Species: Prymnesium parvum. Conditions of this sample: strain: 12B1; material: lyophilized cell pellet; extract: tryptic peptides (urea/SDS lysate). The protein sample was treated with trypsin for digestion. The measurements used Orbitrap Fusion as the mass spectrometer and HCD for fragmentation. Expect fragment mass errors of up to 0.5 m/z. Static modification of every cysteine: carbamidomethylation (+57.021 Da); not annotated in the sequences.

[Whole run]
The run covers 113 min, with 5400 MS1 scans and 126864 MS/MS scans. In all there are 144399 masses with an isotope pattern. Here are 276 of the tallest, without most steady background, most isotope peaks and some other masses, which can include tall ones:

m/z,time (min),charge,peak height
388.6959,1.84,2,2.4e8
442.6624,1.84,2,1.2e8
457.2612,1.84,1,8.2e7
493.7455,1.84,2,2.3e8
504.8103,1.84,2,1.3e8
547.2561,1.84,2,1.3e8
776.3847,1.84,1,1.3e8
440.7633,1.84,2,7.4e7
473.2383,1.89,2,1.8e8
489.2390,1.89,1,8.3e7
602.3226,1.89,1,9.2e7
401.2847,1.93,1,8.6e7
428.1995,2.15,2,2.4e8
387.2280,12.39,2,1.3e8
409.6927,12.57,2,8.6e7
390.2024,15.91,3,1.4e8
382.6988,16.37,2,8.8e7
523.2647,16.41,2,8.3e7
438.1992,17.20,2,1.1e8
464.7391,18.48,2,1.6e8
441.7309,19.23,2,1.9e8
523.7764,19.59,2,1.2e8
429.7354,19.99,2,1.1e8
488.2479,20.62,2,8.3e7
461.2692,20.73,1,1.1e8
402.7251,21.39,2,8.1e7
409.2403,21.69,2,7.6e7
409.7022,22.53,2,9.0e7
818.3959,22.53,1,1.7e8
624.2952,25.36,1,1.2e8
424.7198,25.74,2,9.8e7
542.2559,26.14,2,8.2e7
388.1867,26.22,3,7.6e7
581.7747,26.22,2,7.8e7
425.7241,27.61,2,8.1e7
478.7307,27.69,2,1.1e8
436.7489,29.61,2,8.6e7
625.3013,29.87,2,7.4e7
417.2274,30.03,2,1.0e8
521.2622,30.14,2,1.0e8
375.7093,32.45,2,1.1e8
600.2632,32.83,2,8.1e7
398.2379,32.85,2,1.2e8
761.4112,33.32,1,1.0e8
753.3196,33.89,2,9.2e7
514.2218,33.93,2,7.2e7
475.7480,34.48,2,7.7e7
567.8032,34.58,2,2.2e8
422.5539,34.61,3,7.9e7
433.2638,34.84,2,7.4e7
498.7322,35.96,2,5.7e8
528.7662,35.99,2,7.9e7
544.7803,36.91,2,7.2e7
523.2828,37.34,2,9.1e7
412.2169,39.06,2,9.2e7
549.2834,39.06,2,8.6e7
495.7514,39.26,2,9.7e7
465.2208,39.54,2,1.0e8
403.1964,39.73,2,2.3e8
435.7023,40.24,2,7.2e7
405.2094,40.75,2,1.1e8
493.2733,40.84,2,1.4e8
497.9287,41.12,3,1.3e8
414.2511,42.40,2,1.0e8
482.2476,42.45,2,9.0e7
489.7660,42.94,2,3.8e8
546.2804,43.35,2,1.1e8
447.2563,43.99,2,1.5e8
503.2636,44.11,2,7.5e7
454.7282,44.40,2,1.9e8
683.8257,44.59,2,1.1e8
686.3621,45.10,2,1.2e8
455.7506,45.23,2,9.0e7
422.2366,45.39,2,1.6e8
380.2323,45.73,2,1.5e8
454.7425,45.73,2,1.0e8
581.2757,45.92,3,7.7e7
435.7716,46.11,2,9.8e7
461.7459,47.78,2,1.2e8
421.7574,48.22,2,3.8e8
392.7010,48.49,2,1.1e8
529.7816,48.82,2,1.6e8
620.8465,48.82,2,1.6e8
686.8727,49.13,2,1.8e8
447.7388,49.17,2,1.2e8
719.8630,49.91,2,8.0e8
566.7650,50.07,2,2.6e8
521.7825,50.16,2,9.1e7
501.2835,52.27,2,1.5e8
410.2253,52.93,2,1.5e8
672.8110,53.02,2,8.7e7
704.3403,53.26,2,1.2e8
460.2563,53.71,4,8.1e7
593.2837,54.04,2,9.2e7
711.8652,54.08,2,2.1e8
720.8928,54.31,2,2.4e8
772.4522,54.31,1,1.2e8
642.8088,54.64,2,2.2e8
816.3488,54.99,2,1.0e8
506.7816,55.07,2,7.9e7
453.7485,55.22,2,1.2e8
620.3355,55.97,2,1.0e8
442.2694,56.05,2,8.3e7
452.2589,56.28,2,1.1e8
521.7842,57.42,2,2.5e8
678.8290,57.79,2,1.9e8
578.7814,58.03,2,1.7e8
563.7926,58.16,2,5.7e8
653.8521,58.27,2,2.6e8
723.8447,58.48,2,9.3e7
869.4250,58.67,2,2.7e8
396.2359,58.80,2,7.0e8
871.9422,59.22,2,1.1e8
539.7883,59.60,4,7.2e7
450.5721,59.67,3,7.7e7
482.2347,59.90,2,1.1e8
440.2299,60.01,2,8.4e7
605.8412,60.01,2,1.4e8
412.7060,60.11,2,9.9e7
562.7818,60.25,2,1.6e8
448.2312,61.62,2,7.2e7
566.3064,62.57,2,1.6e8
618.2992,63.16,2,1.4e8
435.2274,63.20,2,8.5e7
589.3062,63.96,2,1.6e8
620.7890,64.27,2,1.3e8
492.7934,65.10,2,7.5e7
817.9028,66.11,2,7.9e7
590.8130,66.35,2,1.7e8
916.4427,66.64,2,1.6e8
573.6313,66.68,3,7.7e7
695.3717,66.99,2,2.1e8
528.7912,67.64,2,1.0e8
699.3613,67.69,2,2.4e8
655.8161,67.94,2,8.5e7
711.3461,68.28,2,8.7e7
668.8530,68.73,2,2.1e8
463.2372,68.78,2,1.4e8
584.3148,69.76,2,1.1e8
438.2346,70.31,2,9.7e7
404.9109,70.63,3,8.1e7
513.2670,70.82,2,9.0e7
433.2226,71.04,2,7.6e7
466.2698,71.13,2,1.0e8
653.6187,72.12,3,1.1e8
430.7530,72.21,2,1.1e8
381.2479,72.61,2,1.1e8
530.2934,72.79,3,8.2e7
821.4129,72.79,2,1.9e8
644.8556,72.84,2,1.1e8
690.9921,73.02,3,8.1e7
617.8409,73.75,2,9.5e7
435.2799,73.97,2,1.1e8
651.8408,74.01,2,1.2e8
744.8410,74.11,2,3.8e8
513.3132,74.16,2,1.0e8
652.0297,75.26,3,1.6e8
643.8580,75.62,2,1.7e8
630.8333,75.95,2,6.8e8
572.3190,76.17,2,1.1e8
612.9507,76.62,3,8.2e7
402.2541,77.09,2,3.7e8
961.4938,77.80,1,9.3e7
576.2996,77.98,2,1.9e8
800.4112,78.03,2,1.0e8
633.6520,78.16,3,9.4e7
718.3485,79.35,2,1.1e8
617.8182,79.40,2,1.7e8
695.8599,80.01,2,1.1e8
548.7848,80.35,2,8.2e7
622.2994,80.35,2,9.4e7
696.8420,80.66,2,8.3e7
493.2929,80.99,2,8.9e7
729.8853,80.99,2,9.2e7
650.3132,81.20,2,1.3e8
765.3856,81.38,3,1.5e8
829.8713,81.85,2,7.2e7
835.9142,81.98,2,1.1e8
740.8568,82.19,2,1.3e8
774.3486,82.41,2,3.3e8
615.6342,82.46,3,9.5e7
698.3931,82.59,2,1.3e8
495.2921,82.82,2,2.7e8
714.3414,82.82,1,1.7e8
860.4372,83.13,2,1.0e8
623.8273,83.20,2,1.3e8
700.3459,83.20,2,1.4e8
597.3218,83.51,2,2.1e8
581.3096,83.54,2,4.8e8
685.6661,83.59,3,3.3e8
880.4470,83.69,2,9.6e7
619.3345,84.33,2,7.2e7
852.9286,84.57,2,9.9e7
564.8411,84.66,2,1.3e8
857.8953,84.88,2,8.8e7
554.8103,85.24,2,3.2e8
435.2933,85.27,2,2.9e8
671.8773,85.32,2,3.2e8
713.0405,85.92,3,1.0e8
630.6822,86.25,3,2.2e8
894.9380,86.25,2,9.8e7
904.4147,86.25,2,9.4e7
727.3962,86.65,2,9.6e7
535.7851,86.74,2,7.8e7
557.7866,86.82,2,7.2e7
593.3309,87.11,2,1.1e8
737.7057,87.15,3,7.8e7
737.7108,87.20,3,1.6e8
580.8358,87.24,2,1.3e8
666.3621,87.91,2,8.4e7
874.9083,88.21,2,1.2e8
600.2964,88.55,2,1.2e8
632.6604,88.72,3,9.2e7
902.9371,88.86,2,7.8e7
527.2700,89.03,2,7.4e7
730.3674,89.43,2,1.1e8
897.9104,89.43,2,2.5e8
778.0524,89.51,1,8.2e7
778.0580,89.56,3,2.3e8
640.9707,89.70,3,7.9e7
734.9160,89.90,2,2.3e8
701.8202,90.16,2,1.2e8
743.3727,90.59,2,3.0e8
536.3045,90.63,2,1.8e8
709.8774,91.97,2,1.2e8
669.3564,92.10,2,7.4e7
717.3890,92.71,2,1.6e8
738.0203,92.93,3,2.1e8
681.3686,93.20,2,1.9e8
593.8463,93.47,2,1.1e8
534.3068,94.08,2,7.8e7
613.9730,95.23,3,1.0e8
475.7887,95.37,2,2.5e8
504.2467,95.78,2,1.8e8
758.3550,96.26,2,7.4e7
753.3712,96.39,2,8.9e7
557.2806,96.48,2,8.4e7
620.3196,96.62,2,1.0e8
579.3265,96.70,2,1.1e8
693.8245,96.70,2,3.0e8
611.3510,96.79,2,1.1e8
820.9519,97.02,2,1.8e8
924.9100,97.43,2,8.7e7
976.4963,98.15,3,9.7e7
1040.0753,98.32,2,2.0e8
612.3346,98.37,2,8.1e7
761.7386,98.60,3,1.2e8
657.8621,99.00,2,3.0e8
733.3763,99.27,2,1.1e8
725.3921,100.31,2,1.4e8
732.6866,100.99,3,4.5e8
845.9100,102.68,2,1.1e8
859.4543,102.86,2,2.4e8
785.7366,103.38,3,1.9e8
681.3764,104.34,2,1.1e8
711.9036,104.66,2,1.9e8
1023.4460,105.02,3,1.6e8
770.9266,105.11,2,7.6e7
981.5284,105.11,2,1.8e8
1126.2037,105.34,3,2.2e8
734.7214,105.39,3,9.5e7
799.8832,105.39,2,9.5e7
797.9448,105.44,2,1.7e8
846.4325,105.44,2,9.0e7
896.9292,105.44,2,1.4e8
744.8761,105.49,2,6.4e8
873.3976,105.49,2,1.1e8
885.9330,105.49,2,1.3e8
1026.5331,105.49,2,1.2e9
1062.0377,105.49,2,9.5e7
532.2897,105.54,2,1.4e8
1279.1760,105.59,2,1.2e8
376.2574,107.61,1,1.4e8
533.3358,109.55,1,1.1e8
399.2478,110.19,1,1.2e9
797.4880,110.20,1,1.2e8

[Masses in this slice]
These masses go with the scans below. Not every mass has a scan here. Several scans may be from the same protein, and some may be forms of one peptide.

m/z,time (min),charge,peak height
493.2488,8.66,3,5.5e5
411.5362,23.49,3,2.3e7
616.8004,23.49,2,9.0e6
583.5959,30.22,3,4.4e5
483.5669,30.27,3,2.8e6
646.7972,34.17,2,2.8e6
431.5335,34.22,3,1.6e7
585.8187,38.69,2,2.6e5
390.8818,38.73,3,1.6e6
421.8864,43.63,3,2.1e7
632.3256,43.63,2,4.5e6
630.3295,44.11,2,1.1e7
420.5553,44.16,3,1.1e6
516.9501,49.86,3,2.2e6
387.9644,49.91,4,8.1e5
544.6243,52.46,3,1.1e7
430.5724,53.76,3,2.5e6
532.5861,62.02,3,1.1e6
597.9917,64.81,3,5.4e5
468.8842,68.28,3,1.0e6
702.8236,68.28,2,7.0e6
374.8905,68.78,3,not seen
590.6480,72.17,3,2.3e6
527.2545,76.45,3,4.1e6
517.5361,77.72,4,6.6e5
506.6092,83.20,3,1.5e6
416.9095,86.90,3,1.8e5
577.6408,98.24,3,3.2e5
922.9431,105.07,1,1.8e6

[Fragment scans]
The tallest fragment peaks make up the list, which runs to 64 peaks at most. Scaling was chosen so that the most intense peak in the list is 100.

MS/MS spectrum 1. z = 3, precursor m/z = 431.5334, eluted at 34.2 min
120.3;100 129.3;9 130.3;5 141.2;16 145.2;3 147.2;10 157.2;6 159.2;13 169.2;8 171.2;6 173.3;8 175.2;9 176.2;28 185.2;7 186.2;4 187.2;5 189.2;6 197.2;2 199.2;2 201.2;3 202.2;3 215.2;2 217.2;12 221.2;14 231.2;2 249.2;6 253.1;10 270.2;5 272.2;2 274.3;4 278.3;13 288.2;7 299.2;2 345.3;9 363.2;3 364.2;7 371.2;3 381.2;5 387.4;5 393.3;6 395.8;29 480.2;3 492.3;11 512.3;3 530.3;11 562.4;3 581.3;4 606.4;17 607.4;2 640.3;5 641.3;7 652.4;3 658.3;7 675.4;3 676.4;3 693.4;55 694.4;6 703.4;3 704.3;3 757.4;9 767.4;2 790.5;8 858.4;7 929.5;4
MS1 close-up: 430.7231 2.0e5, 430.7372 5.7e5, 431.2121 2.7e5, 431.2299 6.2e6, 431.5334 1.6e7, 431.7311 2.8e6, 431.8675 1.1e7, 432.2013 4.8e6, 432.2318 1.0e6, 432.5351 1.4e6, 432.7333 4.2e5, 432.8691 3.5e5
Interpretation: FTDATVQHDMK, firm
Peak identities:
120.3	imm. F
221.2	a2
278.3	y2
530.3	y4
147.2	y1
253.1	y6³⁺
757.4	y6
364.2	b3
658.3	y5
641.3	y5-NH3
858.4	y7
249.2	b2
393.3	y3
640.3	y5-H2O
929.5	y8
512.3	y4-H2O
231.2	b2-H2O

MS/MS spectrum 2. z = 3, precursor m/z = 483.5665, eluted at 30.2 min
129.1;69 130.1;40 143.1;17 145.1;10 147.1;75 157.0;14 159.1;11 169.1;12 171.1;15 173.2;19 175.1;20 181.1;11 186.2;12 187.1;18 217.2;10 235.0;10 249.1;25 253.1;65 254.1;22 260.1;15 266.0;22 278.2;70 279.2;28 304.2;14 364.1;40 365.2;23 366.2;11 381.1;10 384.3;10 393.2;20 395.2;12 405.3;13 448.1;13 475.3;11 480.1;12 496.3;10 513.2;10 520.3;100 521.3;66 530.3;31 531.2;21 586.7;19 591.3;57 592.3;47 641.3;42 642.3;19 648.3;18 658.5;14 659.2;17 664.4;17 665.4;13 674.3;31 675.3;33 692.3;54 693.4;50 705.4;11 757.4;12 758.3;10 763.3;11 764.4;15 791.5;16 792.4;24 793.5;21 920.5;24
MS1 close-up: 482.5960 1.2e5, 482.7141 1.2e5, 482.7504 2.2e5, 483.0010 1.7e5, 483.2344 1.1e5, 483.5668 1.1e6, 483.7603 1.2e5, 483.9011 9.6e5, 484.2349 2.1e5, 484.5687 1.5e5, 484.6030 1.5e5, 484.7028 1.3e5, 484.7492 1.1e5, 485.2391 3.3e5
Against scan 1, this peptide measures about 156.10 Da heavier. Recurring here: that scan's y1, y2, y3, y4, y6 and y6³⁺. Moved by the same mass: scan 1's b2 to 405.3 (b3 here), b3 to 520.3 (b4 here).
Interpretation: RFTDATVQHDMK, firm
Peak identities:
520.3	b4
147.1	y1
278.2	y2
129.1	a1 or y1-H2O
253.1	y6³⁺
591.3	b5
692.3	b6
641.3	y5-NH3
674.3	b6-H2O
530.3	y4
393.2	y3
642.3	y5-NH3 isotope
791.5	b7
260.1	y2-H2O
304.2	b2
405.3	b3
757.4	y6
513.2	y4-NH3

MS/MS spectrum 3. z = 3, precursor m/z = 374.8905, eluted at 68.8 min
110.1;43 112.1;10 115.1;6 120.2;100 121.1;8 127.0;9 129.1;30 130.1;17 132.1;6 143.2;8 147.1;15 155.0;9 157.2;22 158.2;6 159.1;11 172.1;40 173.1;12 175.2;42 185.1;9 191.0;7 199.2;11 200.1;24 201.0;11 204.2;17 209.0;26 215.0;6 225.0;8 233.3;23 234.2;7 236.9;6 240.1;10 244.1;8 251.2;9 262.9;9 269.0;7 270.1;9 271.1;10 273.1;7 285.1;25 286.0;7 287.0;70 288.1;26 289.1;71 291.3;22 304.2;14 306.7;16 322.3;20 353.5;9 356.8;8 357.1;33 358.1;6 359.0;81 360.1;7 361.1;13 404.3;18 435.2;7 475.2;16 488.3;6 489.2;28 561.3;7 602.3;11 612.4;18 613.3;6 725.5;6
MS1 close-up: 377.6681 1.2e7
Interpretation: LGNLLHAISGK, firm
Peak identities:
110.1	imm. H
129.1	y1-H2O
285.1	b3
291.3	y3
612.4	y6
404.3	y4
204.2	y2
475.2	y5
306.7	y6²⁺
147.1	y1
143.2	a2 or b3²⁺
273.1	y3-H2O
725.5	y7
613.3	y6 isotope

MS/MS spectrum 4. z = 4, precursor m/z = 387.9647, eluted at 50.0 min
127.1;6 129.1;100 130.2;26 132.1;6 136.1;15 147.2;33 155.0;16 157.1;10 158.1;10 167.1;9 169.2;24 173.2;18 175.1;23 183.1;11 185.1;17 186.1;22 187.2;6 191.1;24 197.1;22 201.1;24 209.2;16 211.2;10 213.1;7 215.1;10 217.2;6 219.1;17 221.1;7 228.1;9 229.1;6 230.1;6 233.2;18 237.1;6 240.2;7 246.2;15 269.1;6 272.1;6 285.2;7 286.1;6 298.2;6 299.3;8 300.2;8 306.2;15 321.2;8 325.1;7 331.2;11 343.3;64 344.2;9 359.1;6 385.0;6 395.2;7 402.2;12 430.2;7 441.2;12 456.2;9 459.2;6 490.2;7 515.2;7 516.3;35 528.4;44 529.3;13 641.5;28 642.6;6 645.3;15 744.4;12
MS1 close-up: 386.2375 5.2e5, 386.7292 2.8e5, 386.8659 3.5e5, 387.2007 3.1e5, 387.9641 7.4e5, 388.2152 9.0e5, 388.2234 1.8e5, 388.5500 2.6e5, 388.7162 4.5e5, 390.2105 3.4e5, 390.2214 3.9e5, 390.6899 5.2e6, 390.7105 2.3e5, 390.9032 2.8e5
Interpretation: MKETAEAFLGKPVK, firm
Peak identities:
129.1	y1-H2O
343.3	y3
528.4	y5
147.2	y1
641.5	y6
246.2	y2
645.3	y12²⁺
529.3	y5 isotope
321.2	y6²⁺
490.2	b4
642.6	y6 isotope

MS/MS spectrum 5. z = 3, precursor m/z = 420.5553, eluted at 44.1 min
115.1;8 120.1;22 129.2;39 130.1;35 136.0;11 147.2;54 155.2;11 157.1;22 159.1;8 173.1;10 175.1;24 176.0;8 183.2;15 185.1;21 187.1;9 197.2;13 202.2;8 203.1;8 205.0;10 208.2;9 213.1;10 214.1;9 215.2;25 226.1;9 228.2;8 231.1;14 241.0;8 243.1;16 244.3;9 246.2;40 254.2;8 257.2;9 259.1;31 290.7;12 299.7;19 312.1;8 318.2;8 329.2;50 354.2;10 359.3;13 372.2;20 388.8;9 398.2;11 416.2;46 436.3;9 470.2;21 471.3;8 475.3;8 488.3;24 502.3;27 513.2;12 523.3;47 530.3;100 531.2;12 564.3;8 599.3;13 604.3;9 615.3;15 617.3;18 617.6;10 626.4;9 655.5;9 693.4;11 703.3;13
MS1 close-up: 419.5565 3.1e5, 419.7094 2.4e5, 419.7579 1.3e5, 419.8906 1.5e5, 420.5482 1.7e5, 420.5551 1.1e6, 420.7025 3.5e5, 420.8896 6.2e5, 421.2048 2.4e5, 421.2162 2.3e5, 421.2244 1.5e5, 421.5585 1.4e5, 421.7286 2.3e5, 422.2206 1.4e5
Interpretation: RGDSNIEEIVK, firm
Peak identities:
530.3	b5
147.2	y1
329.2	b3
416.2	b4
246.2	y2
129.2	a1 or y1-H2O
488.3	y4
617.3	y5
197.2	b2-NH3
359.3	y3
531.2	b5 isotope
228.2	y2-H2O
312.1	b3-NH3

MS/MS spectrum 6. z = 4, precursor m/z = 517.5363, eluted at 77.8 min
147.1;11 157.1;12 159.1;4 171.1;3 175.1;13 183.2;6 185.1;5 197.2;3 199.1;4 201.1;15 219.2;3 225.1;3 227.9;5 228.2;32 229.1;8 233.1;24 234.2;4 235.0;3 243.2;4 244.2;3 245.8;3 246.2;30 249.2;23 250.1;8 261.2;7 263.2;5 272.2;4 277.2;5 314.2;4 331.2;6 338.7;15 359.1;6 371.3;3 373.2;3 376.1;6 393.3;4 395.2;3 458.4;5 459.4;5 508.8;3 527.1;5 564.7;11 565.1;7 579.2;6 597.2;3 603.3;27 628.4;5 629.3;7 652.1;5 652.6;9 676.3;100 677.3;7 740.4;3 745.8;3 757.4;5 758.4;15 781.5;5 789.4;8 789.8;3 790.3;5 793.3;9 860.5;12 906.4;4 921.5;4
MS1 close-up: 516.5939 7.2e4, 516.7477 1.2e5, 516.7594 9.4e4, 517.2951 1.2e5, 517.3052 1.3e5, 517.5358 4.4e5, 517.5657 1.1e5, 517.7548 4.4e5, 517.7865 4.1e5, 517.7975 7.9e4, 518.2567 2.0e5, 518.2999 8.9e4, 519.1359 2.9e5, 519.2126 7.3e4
Interpretation: LFDLAEGERPTPLVTRPR, firm
Peak identities:
603.3	y16³⁺
233.1	a2
175.1	y1
157.1	y1-H2O
564.7	b10²⁺ or y15³⁺
261.2	b2
376.1	b3
628.4	y5
272.2	y2
243.2	b2-H2O

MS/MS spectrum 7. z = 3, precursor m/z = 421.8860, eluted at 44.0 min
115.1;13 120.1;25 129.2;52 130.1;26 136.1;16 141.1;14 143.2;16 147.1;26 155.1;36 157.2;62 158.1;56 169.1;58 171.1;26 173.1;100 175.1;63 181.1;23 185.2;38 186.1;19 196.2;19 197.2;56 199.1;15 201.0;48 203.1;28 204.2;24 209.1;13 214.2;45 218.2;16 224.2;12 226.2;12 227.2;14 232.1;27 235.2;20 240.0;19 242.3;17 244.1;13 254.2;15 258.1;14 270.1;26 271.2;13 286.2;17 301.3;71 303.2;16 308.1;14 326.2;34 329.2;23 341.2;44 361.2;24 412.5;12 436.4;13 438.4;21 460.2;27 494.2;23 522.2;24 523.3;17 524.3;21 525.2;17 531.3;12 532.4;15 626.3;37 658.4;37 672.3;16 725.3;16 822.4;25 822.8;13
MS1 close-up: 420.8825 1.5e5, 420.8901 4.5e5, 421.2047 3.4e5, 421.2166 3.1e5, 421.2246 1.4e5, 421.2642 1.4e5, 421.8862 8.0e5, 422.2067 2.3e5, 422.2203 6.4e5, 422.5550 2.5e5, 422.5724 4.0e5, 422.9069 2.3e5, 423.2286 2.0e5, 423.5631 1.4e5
Interpretation: AEQLPVGMHPGK, firm
Peak identities:
173.1	a2
301.3	y3 or a3
129.2	y1-H2O
201.0	b2
626.3	y6
147.1	y1
822.4	y8
204.2	y2
329.2	b3
725.3	y7
532.4	y10²⁺

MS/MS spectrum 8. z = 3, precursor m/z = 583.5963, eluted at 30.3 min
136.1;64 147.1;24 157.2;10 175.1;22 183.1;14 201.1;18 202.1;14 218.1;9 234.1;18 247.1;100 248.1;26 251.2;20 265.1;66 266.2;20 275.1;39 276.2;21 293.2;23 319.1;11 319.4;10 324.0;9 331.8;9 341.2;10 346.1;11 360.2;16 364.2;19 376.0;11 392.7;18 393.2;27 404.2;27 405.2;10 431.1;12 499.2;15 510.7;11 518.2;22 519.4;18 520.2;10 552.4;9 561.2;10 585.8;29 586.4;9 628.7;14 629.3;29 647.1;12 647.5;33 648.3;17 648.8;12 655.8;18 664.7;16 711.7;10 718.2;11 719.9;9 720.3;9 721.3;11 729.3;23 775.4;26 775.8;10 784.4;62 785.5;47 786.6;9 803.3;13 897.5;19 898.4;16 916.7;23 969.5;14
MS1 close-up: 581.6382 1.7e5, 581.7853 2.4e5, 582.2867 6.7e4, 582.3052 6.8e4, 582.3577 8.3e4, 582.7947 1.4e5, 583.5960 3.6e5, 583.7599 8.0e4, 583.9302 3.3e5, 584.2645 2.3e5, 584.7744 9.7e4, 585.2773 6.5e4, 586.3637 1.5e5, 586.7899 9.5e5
Interpretation: EYEASSNAIHEGGQTR, firm
Peak identities:
247.1	b4²⁺
265.1	a2
136.1	imm. Y
784.4	y7
275.1	b2-H2O
647.5	y6
629.3	y6-H2O or y12²⁺
404.2	y3
293.2	b2
518.2	y5
175.1	y1
276.2	y2
897.5	y8
392.7	y7²⁺
648.3	y6 isotope
405.2	y3 isotope

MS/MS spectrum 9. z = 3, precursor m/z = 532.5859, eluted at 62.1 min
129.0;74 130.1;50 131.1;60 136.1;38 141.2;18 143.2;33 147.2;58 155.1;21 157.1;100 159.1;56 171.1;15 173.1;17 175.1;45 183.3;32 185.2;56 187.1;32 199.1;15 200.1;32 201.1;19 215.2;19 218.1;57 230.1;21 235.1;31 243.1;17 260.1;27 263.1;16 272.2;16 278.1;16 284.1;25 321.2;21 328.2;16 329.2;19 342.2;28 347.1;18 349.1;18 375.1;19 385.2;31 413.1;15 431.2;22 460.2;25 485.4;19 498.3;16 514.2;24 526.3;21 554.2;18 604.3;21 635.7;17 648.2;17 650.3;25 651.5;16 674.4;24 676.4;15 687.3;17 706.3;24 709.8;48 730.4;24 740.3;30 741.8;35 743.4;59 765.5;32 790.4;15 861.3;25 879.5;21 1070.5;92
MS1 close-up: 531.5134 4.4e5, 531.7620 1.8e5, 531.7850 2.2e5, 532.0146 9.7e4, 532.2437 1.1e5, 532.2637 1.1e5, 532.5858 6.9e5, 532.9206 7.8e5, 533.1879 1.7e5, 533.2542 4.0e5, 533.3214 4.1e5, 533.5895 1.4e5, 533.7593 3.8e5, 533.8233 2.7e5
Interpretation: LAGM(ox)HPDDPWLEAK, firm
Peak identities:
157.1	a2
1070.5	y9
129.0	y1-H2O
743.4	y6
147.2	y1
218.1	y2
159.1	imm. W
185.2	b2
741.8	y13²⁺
200.1	y2-H2O
460.2	y4
706.3	y12²⁺
526.3	b5
604.3	y10²⁺
329.2	y3-H2O
347.1	y3
498.3	a5

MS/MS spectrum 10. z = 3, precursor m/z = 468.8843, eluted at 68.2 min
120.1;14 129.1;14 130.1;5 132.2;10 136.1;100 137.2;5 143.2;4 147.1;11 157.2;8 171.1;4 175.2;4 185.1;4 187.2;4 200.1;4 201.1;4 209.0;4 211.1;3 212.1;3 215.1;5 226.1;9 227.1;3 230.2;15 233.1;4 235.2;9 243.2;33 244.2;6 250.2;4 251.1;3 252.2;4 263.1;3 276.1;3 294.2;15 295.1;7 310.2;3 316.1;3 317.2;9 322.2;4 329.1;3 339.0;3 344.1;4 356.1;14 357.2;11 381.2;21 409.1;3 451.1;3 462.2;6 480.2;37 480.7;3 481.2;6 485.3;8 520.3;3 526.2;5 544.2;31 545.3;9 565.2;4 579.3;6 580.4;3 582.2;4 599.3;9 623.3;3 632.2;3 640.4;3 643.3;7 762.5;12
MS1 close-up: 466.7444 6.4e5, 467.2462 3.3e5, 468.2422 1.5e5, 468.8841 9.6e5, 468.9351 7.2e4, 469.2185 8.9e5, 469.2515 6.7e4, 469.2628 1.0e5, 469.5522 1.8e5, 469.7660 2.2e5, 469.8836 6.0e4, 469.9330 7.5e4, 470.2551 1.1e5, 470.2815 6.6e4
Interpretation: NQLENYVYSM(ox)K, firm
Peak identities:
136.1	imm. Y
243.2	b2
544.2	y4
381.2	y3
294.2	y2
129.1	y1-H2O
356.1	b3
762.5	b6
147.1	y1
599.3	b5
226.1	b2-NH3
545.3	y4 isotope
485.3	b4
643.3	y5
215.1	a2
322.2	y5²⁺
276.1	y2-H2O

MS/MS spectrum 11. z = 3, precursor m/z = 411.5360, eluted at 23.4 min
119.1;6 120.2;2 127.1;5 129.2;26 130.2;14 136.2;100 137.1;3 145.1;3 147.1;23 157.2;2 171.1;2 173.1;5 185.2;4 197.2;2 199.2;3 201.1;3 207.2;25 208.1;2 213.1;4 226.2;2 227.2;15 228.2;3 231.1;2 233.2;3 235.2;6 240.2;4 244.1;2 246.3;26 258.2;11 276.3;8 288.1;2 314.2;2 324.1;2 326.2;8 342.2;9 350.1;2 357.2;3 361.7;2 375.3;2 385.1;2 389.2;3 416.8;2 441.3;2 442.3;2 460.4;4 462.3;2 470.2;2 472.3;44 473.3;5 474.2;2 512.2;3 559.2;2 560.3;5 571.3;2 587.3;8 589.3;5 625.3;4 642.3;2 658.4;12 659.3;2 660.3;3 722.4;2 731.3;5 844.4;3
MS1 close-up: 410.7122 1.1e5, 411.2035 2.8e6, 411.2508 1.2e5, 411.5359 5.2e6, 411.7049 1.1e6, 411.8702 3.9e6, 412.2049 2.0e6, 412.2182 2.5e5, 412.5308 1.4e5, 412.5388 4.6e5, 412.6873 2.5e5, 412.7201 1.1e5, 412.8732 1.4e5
Interpretation: IGDDDKEAIEK, firm
Peak identities:
129.2	y1-H2O
147.1	y1
258.2	a3 or y2-H2O
276.3	y2
589.3	y5
560.3	y10²⁺
460.4	y4
844.4	b8
389.2	y3

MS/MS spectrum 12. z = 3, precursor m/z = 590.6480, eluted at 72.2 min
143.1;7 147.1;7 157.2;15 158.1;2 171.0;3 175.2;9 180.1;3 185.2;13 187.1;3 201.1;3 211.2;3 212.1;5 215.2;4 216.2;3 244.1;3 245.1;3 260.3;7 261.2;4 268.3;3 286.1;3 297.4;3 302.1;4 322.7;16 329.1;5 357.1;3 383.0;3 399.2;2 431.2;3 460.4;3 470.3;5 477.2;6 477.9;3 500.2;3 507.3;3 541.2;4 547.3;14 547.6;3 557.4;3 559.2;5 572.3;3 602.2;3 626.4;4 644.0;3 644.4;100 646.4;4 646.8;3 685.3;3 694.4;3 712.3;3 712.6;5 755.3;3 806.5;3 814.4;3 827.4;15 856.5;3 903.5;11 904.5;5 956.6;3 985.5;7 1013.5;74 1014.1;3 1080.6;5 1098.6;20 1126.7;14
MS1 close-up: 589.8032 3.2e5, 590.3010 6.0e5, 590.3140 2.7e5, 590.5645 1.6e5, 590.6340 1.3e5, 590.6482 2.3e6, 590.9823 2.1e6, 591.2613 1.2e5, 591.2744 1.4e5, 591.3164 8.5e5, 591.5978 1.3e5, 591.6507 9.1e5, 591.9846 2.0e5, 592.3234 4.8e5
Interpretation: IRLEAEDEGIPSTAIR, firm
Peak identities:
644.4	y6
1013.5	b9
322.7	y6²⁺
157.2	y1-H2O
827.4	b7
1126.7	b10
547.3	y5
175.2	y1
712.6	b6
626.4	y6-H2O
460.4	y4
956.6	b8
814.4	y8
507.3	b9²⁺

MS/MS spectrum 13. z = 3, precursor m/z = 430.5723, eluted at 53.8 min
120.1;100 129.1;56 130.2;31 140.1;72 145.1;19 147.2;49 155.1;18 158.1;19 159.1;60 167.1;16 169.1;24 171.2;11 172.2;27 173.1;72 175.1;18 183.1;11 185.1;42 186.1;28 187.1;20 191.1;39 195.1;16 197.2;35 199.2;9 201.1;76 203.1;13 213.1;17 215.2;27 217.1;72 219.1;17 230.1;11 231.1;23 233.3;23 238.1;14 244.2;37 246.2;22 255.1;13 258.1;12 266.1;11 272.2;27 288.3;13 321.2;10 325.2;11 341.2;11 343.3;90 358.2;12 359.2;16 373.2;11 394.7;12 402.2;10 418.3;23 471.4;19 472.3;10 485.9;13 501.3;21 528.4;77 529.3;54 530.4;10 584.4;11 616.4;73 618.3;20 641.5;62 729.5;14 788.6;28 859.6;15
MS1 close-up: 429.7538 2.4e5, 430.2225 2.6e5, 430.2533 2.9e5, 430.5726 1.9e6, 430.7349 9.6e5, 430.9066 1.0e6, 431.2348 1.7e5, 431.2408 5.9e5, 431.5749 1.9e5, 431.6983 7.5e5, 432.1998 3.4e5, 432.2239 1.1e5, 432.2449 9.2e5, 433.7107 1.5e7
Compared with scan 4, the neutral mass is about 259.13 Da lighter. Recurring here: scan 4's y1, y2, y3, y5, y6 and y6²⁺. Moved by the same mass: that scan's b4 to 231.1 (b2 here).
Interpretation: ETAEAFLGKPVK, firm
Peak identities:
120.1	imm. F
343.3	y3
528.4	y5
641.5	y6
129.1	y1-H2O
147.2	y1
788.6	y7
172.2	y3²⁺
231.1	b2
246.2	y2
471.4	y4
213.1	b2-H2O
859.6	y8
203.1	a2
325.2	b6²⁺ or y3-H2O
321.2	y6²⁺

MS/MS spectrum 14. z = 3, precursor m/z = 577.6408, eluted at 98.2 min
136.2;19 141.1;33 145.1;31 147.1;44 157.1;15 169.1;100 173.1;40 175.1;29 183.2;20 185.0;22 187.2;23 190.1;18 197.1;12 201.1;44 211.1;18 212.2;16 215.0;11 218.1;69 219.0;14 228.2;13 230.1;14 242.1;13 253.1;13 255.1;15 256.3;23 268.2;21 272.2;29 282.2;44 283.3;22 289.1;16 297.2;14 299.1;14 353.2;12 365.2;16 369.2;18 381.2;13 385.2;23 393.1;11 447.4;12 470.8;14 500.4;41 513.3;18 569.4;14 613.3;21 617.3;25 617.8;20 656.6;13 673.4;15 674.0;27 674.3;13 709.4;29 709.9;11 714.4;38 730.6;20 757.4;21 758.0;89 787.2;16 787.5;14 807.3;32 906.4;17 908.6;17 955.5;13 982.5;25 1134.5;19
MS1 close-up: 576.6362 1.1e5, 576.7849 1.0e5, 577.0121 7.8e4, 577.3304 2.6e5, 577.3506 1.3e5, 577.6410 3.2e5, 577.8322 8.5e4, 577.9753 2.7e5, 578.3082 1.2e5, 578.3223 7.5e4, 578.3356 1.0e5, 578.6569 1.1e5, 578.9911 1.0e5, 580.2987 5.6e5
Interpretation: unknown

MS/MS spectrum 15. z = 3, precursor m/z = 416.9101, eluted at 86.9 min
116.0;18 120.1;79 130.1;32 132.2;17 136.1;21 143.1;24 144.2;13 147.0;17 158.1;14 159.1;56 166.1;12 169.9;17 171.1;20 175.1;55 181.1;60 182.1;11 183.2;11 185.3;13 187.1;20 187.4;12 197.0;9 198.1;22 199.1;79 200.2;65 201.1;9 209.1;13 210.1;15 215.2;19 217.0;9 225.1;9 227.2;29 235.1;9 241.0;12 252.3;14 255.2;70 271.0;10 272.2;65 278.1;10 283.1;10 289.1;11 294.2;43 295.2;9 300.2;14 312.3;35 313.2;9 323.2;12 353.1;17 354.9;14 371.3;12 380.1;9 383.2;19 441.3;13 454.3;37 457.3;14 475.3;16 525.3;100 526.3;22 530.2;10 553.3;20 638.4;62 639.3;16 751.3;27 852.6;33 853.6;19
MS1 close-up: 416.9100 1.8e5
Interpretation: WLPTLLAAAHR, firm
Peak identities:
525.3	y5
272.2	a2
638.4	y6
159.1	imm. W
175.1	y1
294.2	y2-H2O
454.3	y4
312.3	y2
852.6	y8
751.3	y7
526.3	y5 isotope
383.2	y3
853.6	y8 isotope
475.3	y9²⁺
639.3	y6 isotope
158.1	y1-NH3
300.2	b2

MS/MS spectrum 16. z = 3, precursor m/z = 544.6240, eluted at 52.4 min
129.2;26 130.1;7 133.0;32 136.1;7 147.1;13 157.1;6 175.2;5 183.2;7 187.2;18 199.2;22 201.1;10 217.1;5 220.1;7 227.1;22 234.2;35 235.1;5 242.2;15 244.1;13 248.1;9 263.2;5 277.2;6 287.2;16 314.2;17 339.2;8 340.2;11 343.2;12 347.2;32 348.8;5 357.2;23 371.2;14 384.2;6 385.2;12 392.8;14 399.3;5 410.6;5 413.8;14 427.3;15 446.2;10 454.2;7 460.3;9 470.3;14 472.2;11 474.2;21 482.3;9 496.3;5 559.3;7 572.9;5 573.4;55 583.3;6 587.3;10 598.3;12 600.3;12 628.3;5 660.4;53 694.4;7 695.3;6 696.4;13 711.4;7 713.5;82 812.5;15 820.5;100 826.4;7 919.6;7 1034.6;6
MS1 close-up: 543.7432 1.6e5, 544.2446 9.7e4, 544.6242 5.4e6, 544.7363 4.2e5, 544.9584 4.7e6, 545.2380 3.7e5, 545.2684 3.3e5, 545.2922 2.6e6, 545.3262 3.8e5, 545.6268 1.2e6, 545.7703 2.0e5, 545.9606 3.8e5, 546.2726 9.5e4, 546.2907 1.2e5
Interpretation: LKEVQDVCSP(ox)IISK, fair
Peak identities:
820.5	y7
713.5	b6
573.4	y5
660.4	y6
234.2	y2
347.2	y3
357.2	b6²⁺
287.2	y5²⁺
242.2	b2
812.5	b7
470.3	b4
371.2	b3
147.1	y1
598.3	b5
343.2	a3
460.3	y4 or y8²⁺
919.6	y8
1034.6	y9
572.9	y10-H2O²⁺
217.1	y2-NH3

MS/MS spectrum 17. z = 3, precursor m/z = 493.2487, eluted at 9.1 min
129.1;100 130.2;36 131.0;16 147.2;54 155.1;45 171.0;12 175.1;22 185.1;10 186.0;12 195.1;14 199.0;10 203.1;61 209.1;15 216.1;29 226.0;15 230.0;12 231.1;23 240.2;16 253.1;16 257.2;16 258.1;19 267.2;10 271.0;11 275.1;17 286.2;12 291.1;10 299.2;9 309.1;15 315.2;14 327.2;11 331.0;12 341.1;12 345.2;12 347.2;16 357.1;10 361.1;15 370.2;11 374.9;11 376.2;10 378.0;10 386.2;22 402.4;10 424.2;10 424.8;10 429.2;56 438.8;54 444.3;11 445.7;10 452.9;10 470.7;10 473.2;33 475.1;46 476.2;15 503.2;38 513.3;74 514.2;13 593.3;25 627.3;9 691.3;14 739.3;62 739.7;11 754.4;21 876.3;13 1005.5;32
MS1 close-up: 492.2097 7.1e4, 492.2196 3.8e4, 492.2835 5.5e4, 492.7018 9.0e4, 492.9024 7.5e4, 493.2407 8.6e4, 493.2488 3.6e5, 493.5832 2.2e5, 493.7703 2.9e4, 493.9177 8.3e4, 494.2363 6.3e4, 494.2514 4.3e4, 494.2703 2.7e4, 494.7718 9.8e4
Interpretation: IRENPEHEPTQK, firm
Peak identities:
129.1	y1-H2O
513.3	b4
739.3	y6 or b6
147.2	y1
438.8	b7²⁺
503.2	b8²⁺
473.2	y4
1005.5	b8
593.3	b5-NH3 or b10-H2O²⁺
258.1	y2-NH3
275.1	y2
253.1	b2-NH3
257.2	b4²⁺ or y2-H2O
514.2	b4 isotope
370.2	y6²⁺ or b6²⁺
376.2	y3

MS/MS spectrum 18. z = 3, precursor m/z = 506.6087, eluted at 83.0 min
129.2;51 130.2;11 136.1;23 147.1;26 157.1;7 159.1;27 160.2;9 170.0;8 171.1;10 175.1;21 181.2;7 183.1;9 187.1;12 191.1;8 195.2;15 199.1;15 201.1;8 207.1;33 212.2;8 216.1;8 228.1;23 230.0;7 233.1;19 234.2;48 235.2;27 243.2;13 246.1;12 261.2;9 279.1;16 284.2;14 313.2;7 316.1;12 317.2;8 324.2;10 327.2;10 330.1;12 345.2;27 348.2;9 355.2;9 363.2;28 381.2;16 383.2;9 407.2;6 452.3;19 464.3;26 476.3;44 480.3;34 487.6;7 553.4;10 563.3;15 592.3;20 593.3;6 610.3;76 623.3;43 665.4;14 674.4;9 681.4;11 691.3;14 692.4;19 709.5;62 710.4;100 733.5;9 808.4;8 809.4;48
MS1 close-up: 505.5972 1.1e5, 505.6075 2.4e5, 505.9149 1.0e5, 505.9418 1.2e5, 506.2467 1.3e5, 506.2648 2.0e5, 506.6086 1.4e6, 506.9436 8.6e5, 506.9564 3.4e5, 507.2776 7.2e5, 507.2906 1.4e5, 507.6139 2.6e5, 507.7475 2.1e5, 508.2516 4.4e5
Interpretation: KTPPEGVVSFLESK, firm
Peak identities:
710.4	y6
610.3	b6
709.5	b7
129.2	y1-H2O
234.2	y2
809.4	y7
476.3	y4
623.3	y5
363.2	y3
345.2	y3-H2O
147.1	y1
692.4	y6-H2O or b7-NH3
327.2	b3
553.4	b5
355.2	b7²⁺
216.1	y2-H2O
212.2	b2-H2O
808.4	b8
230.0	b2
407.2	b4-NH3

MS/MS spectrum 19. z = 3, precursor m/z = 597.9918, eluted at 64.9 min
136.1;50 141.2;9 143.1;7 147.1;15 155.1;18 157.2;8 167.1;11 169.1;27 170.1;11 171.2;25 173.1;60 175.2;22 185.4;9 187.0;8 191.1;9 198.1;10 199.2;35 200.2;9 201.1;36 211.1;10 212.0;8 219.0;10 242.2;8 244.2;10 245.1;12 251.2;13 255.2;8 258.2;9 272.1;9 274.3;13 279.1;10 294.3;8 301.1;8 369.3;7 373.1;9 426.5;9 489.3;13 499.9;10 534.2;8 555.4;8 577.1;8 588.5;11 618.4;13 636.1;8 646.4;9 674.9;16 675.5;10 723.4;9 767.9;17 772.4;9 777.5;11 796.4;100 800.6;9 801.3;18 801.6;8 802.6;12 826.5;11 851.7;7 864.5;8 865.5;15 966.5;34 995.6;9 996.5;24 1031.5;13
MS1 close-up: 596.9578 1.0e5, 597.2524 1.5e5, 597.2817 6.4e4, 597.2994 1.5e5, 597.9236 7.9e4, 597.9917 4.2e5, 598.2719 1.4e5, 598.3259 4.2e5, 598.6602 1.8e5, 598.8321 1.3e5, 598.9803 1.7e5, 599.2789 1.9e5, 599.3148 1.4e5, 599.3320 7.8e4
Interpretation: AEGGEILRPPPSVGVGTR, firm
Peak identities:
796.4	y16²⁺
173.1	a2
201.1	b2
966.5	y10
175.2	y1
767.9	y15²⁺
674.9	y13²⁺
618.4	y12²⁺
489.3	y5
245.1	y5²⁺
167.1	y3²⁺
588.5	y6
826.5	b8
772.4	y8
258.2	b3 or y2-H2O
800.6	b17-H2O²⁺
157.2	y1-H2O

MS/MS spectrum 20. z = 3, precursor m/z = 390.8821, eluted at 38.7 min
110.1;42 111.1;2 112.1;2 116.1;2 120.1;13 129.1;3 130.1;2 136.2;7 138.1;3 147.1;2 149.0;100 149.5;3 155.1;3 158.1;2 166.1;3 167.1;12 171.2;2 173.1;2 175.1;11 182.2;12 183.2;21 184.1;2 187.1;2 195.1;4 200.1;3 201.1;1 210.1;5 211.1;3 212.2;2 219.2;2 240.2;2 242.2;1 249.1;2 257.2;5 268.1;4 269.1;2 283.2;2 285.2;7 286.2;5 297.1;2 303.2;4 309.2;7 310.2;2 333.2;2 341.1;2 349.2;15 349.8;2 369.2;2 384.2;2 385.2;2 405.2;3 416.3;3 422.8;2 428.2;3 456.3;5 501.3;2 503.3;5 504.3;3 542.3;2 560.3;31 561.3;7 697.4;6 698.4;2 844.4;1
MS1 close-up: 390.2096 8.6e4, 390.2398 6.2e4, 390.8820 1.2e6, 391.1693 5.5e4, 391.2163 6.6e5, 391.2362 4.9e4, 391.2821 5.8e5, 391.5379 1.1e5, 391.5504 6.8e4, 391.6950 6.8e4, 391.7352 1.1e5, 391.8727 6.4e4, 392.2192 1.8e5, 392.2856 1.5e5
Interpretation: QVVFHGSLQR, firm
Peak identities:
110.1	imm. H
560.3	y5
349.2	y6²⁺
120.1	imm. F
175.1	y1
309.2	b3-H2O
285.2	y2-H2O
561.3	y5 isotope
697.4	y6
210.1	b2-H2O
456.3	b4-H2O
503.3	y4
303.2	y2
200.1	a2
416.3	y3
158.1	y1-NH3
422.8	y7²⁺
698.4	y6 isotope
844.4	y7

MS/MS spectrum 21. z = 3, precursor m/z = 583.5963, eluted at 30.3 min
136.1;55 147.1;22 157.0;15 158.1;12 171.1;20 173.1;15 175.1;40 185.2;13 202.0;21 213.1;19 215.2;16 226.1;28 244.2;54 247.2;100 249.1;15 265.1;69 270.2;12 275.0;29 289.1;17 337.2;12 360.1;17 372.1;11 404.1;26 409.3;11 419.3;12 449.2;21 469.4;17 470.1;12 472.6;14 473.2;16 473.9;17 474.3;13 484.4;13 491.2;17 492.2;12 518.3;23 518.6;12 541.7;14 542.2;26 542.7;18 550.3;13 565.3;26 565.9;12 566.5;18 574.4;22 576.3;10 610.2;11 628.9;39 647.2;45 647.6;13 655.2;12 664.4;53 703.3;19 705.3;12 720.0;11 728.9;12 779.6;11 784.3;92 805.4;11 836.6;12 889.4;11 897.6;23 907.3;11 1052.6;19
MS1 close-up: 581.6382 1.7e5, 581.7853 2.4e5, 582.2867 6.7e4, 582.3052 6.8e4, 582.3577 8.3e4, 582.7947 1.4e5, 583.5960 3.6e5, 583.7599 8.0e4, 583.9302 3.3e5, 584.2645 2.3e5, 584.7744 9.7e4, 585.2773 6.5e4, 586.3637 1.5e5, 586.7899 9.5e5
Same precursor as scan 8 and at about the same time. Shared peaks include scan 8's b4²⁺, y1, y5, y6 and y7.
Interpretation: EYEASSNAIHEGGQTR, firm
Peak identities:
247.2	b4²⁺
784.3	y7
265.1	a2
136.1	imm. Y
664.4	y13²⁺
647.2	y6
175.1	y1
628.9	y12²⁺
275.0	b2-H2O
404.1	b3-H2O or y3
542.2	y10²⁺
518.3	y5
449.2	y8²⁺
542.7	b10-H2O²⁺
157.0	y1-H2O

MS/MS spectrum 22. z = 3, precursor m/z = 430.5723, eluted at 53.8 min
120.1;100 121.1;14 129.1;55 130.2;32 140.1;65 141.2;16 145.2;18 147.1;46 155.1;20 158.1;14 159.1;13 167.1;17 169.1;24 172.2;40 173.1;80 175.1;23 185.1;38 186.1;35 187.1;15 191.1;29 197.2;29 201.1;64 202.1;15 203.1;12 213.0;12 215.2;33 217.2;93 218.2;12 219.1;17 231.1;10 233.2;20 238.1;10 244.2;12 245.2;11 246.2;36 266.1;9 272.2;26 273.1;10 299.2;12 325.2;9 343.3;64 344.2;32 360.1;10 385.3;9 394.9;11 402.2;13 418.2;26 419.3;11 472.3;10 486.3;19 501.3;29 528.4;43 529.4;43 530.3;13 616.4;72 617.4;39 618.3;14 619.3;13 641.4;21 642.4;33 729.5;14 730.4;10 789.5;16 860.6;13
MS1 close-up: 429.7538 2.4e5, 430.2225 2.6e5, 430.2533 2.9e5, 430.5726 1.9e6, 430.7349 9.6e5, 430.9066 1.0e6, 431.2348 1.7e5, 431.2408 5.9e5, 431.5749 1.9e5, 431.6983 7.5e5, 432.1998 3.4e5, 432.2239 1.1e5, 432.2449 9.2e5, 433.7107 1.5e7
The same precursor as scan 13 and at about the same time. Recurring here: that scan's b2, y1, y2, y3, y3²⁺, y5 and y6.
Interpretation: ETAEAFLGKPVK, firm
Peak identities:
120.1	imm. F
343.3	y3
129.1	y1-H2O
147.1	y1
528.4	y5
172.2	y3²⁺
246.2	y2
641.4	y6
213.0	b2-H2O
394.9	y7²⁺
231.1	b2
325.2	b6²⁺ or y3-H2O

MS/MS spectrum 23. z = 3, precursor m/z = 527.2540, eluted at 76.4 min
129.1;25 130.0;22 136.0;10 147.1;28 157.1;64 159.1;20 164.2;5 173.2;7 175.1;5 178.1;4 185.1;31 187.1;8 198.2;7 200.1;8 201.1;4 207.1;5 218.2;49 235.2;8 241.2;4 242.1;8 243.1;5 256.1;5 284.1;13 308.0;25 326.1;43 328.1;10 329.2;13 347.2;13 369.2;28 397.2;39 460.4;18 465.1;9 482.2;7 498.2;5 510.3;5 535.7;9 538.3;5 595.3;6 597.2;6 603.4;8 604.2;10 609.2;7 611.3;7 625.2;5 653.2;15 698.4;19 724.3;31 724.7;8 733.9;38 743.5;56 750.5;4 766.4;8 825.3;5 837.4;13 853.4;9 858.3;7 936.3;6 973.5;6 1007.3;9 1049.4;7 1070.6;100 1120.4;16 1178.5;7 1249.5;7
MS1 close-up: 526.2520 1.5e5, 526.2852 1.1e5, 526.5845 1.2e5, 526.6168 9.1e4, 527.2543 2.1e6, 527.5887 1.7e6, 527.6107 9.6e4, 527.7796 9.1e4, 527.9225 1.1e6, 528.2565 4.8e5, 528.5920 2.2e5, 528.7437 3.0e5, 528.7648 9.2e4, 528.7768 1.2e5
Against scan 9, this peptide measures about 16.00 Da lighter. The peaks in common include scan 9's b2, y1, y2, y3, y4, y6, y9 and y10²⁺. Shifted by that mass, divided by the ion's charge: scan 9's b5 to 510.3, y12²⁺ to 698.4, y13²⁺ to 733.9.
Interpretation: LAGMHPDDPWLEAK, firm
Peak identities:
1070.6	y9
157.1	a2
743.5	y6
218.2	y2
733.9	y13²⁺
185.1	b2
147.1	y1
129.1	y1-H2O
159.1	imm. W
698.4	y12²⁺
460.4	y4
1120.4	b10
347.2	y3
837.4	b8
329.2	y3-H2O
604.2	y10²⁺
535.7	y9²⁺
187.1	b4²⁺
242.1	b3
200.1	y2-H2O
858.3	y7
973.5	y8
595.3	y10-H2O²⁺
510.3	b5

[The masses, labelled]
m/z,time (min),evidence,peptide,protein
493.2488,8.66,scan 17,IRENPEHEPTQK,Large ribosomal subunit protein uL18 C-terminal eukaryotes domain-containing protein (A0AB34JFM4)
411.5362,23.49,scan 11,IGDDDKEAIEK,Uncharacterized protein (A0AB34IES0)
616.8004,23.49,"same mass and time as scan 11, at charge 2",IGDDDKEAIEK,Uncharacterized protein (A0AB34IES0)
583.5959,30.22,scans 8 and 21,EYEASSNAIHEGGQTR,Retinoblastoma-associated protein A-box domain-containing protein (A0AB34JTV3)
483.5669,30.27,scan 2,RFTDATVQHDMK,Uncharacterized protein (A0AB34IES0)
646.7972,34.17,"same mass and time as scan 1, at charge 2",FTDATVQHDMK,Uncharacterized protein (A0AB34IES0)
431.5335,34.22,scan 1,FTDATVQHDMK,Uncharacterized protein (A0AB34IES0)
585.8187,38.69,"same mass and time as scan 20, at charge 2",QVVFHGSLQR,PH domain-containing protein (A0AB34IZV7)
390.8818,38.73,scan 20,QVVFHGSLQR,PH domain-containing protein (A0AB34IZV7)
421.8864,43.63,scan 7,AEQLPVGMHPGK,Uncharacterized protein (A0AB34JAW7)
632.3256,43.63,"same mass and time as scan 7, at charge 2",AEQLPVGMHPGK,Uncharacterized protein (A0AB34JAW7)
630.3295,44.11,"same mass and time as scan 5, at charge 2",RGDSNIEEIVK,Photosystem II 11 kDa protein (A0AB34JS57)
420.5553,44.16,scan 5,RGDSNIEEIVK,Photosystem II 11 kDa protein (A0AB34JS57)
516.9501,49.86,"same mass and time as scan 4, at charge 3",MKETAEAFLGKPVK,Uncharacterized protein (A0AB34IES0)
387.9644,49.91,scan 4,MKETAEAFLGKPVK,Uncharacterized protein (A0AB34IES0)
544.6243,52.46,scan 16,LKEVQDVCSP(ox)IISK (uncertain),"Uncharacterized protein (A0AB34IES0), if the peptide is right"
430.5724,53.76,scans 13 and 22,ETAEAFLGKPVK,Uncharacterized protein (A0AB34IES0)
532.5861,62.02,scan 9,LAGM(ox)HPDDPWLEAK,Glutathione transferase (A0AB34JK07)
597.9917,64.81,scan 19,AEGGEILRPPPSVGVGTR,Ubiquinol oxidase (A0AB34K6T3)
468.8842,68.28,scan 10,NQLENYVYSM(ox)K,Uncharacterized protein (A0AB34IES0)
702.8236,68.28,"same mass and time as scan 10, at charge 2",NQLENYVYSM(ox)K,Uncharacterized protein (A0AB34IES0)
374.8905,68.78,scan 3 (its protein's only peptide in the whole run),LGNLLHAISGK,Phosphodiesterase (A0AB34JTK7) (rests on one peptide)
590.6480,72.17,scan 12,IRLEAEDEGIPSTAIR,cyclin-dependent kinase (A0AB34K3X5)
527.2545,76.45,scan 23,LAGMHPDDPWLEAK,Glutathione transferase (A0AB34JK07)
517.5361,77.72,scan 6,LFDLAEGERPTPLVTRPR,DNA-directed RNA polymerases I and III subunit RPAC1 (A0AB34JA30)
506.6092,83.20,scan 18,KTPPEGVVSFLESK,Uncharacterized protein (A0AB34JAW7)
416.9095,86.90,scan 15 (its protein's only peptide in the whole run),WLPTLLAAAHR,Ubiquitin-like modifier-activating enzyme ATG7 (A0AB34JVI4) (rests on one peptide)
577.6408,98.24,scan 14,unlabelled,-
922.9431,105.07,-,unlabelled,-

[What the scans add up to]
- Scans 1, 2, 4, 10, 11, 13 and 22: 6 peptides of Uncharacterized protein (AB1Y20_014575, A0AB34IES0). These scans cover residues 97-108, 147-160, 559-569 and 583-593 of its 656 residues. Scan 16 may belong here too.
- Scans 7 and 18: 2 peptides of Uncharacterized protein (AB1Y20_002362, A0AB34JAW7). These scans cover residues 31-42 and 47-60 of its 159 residues.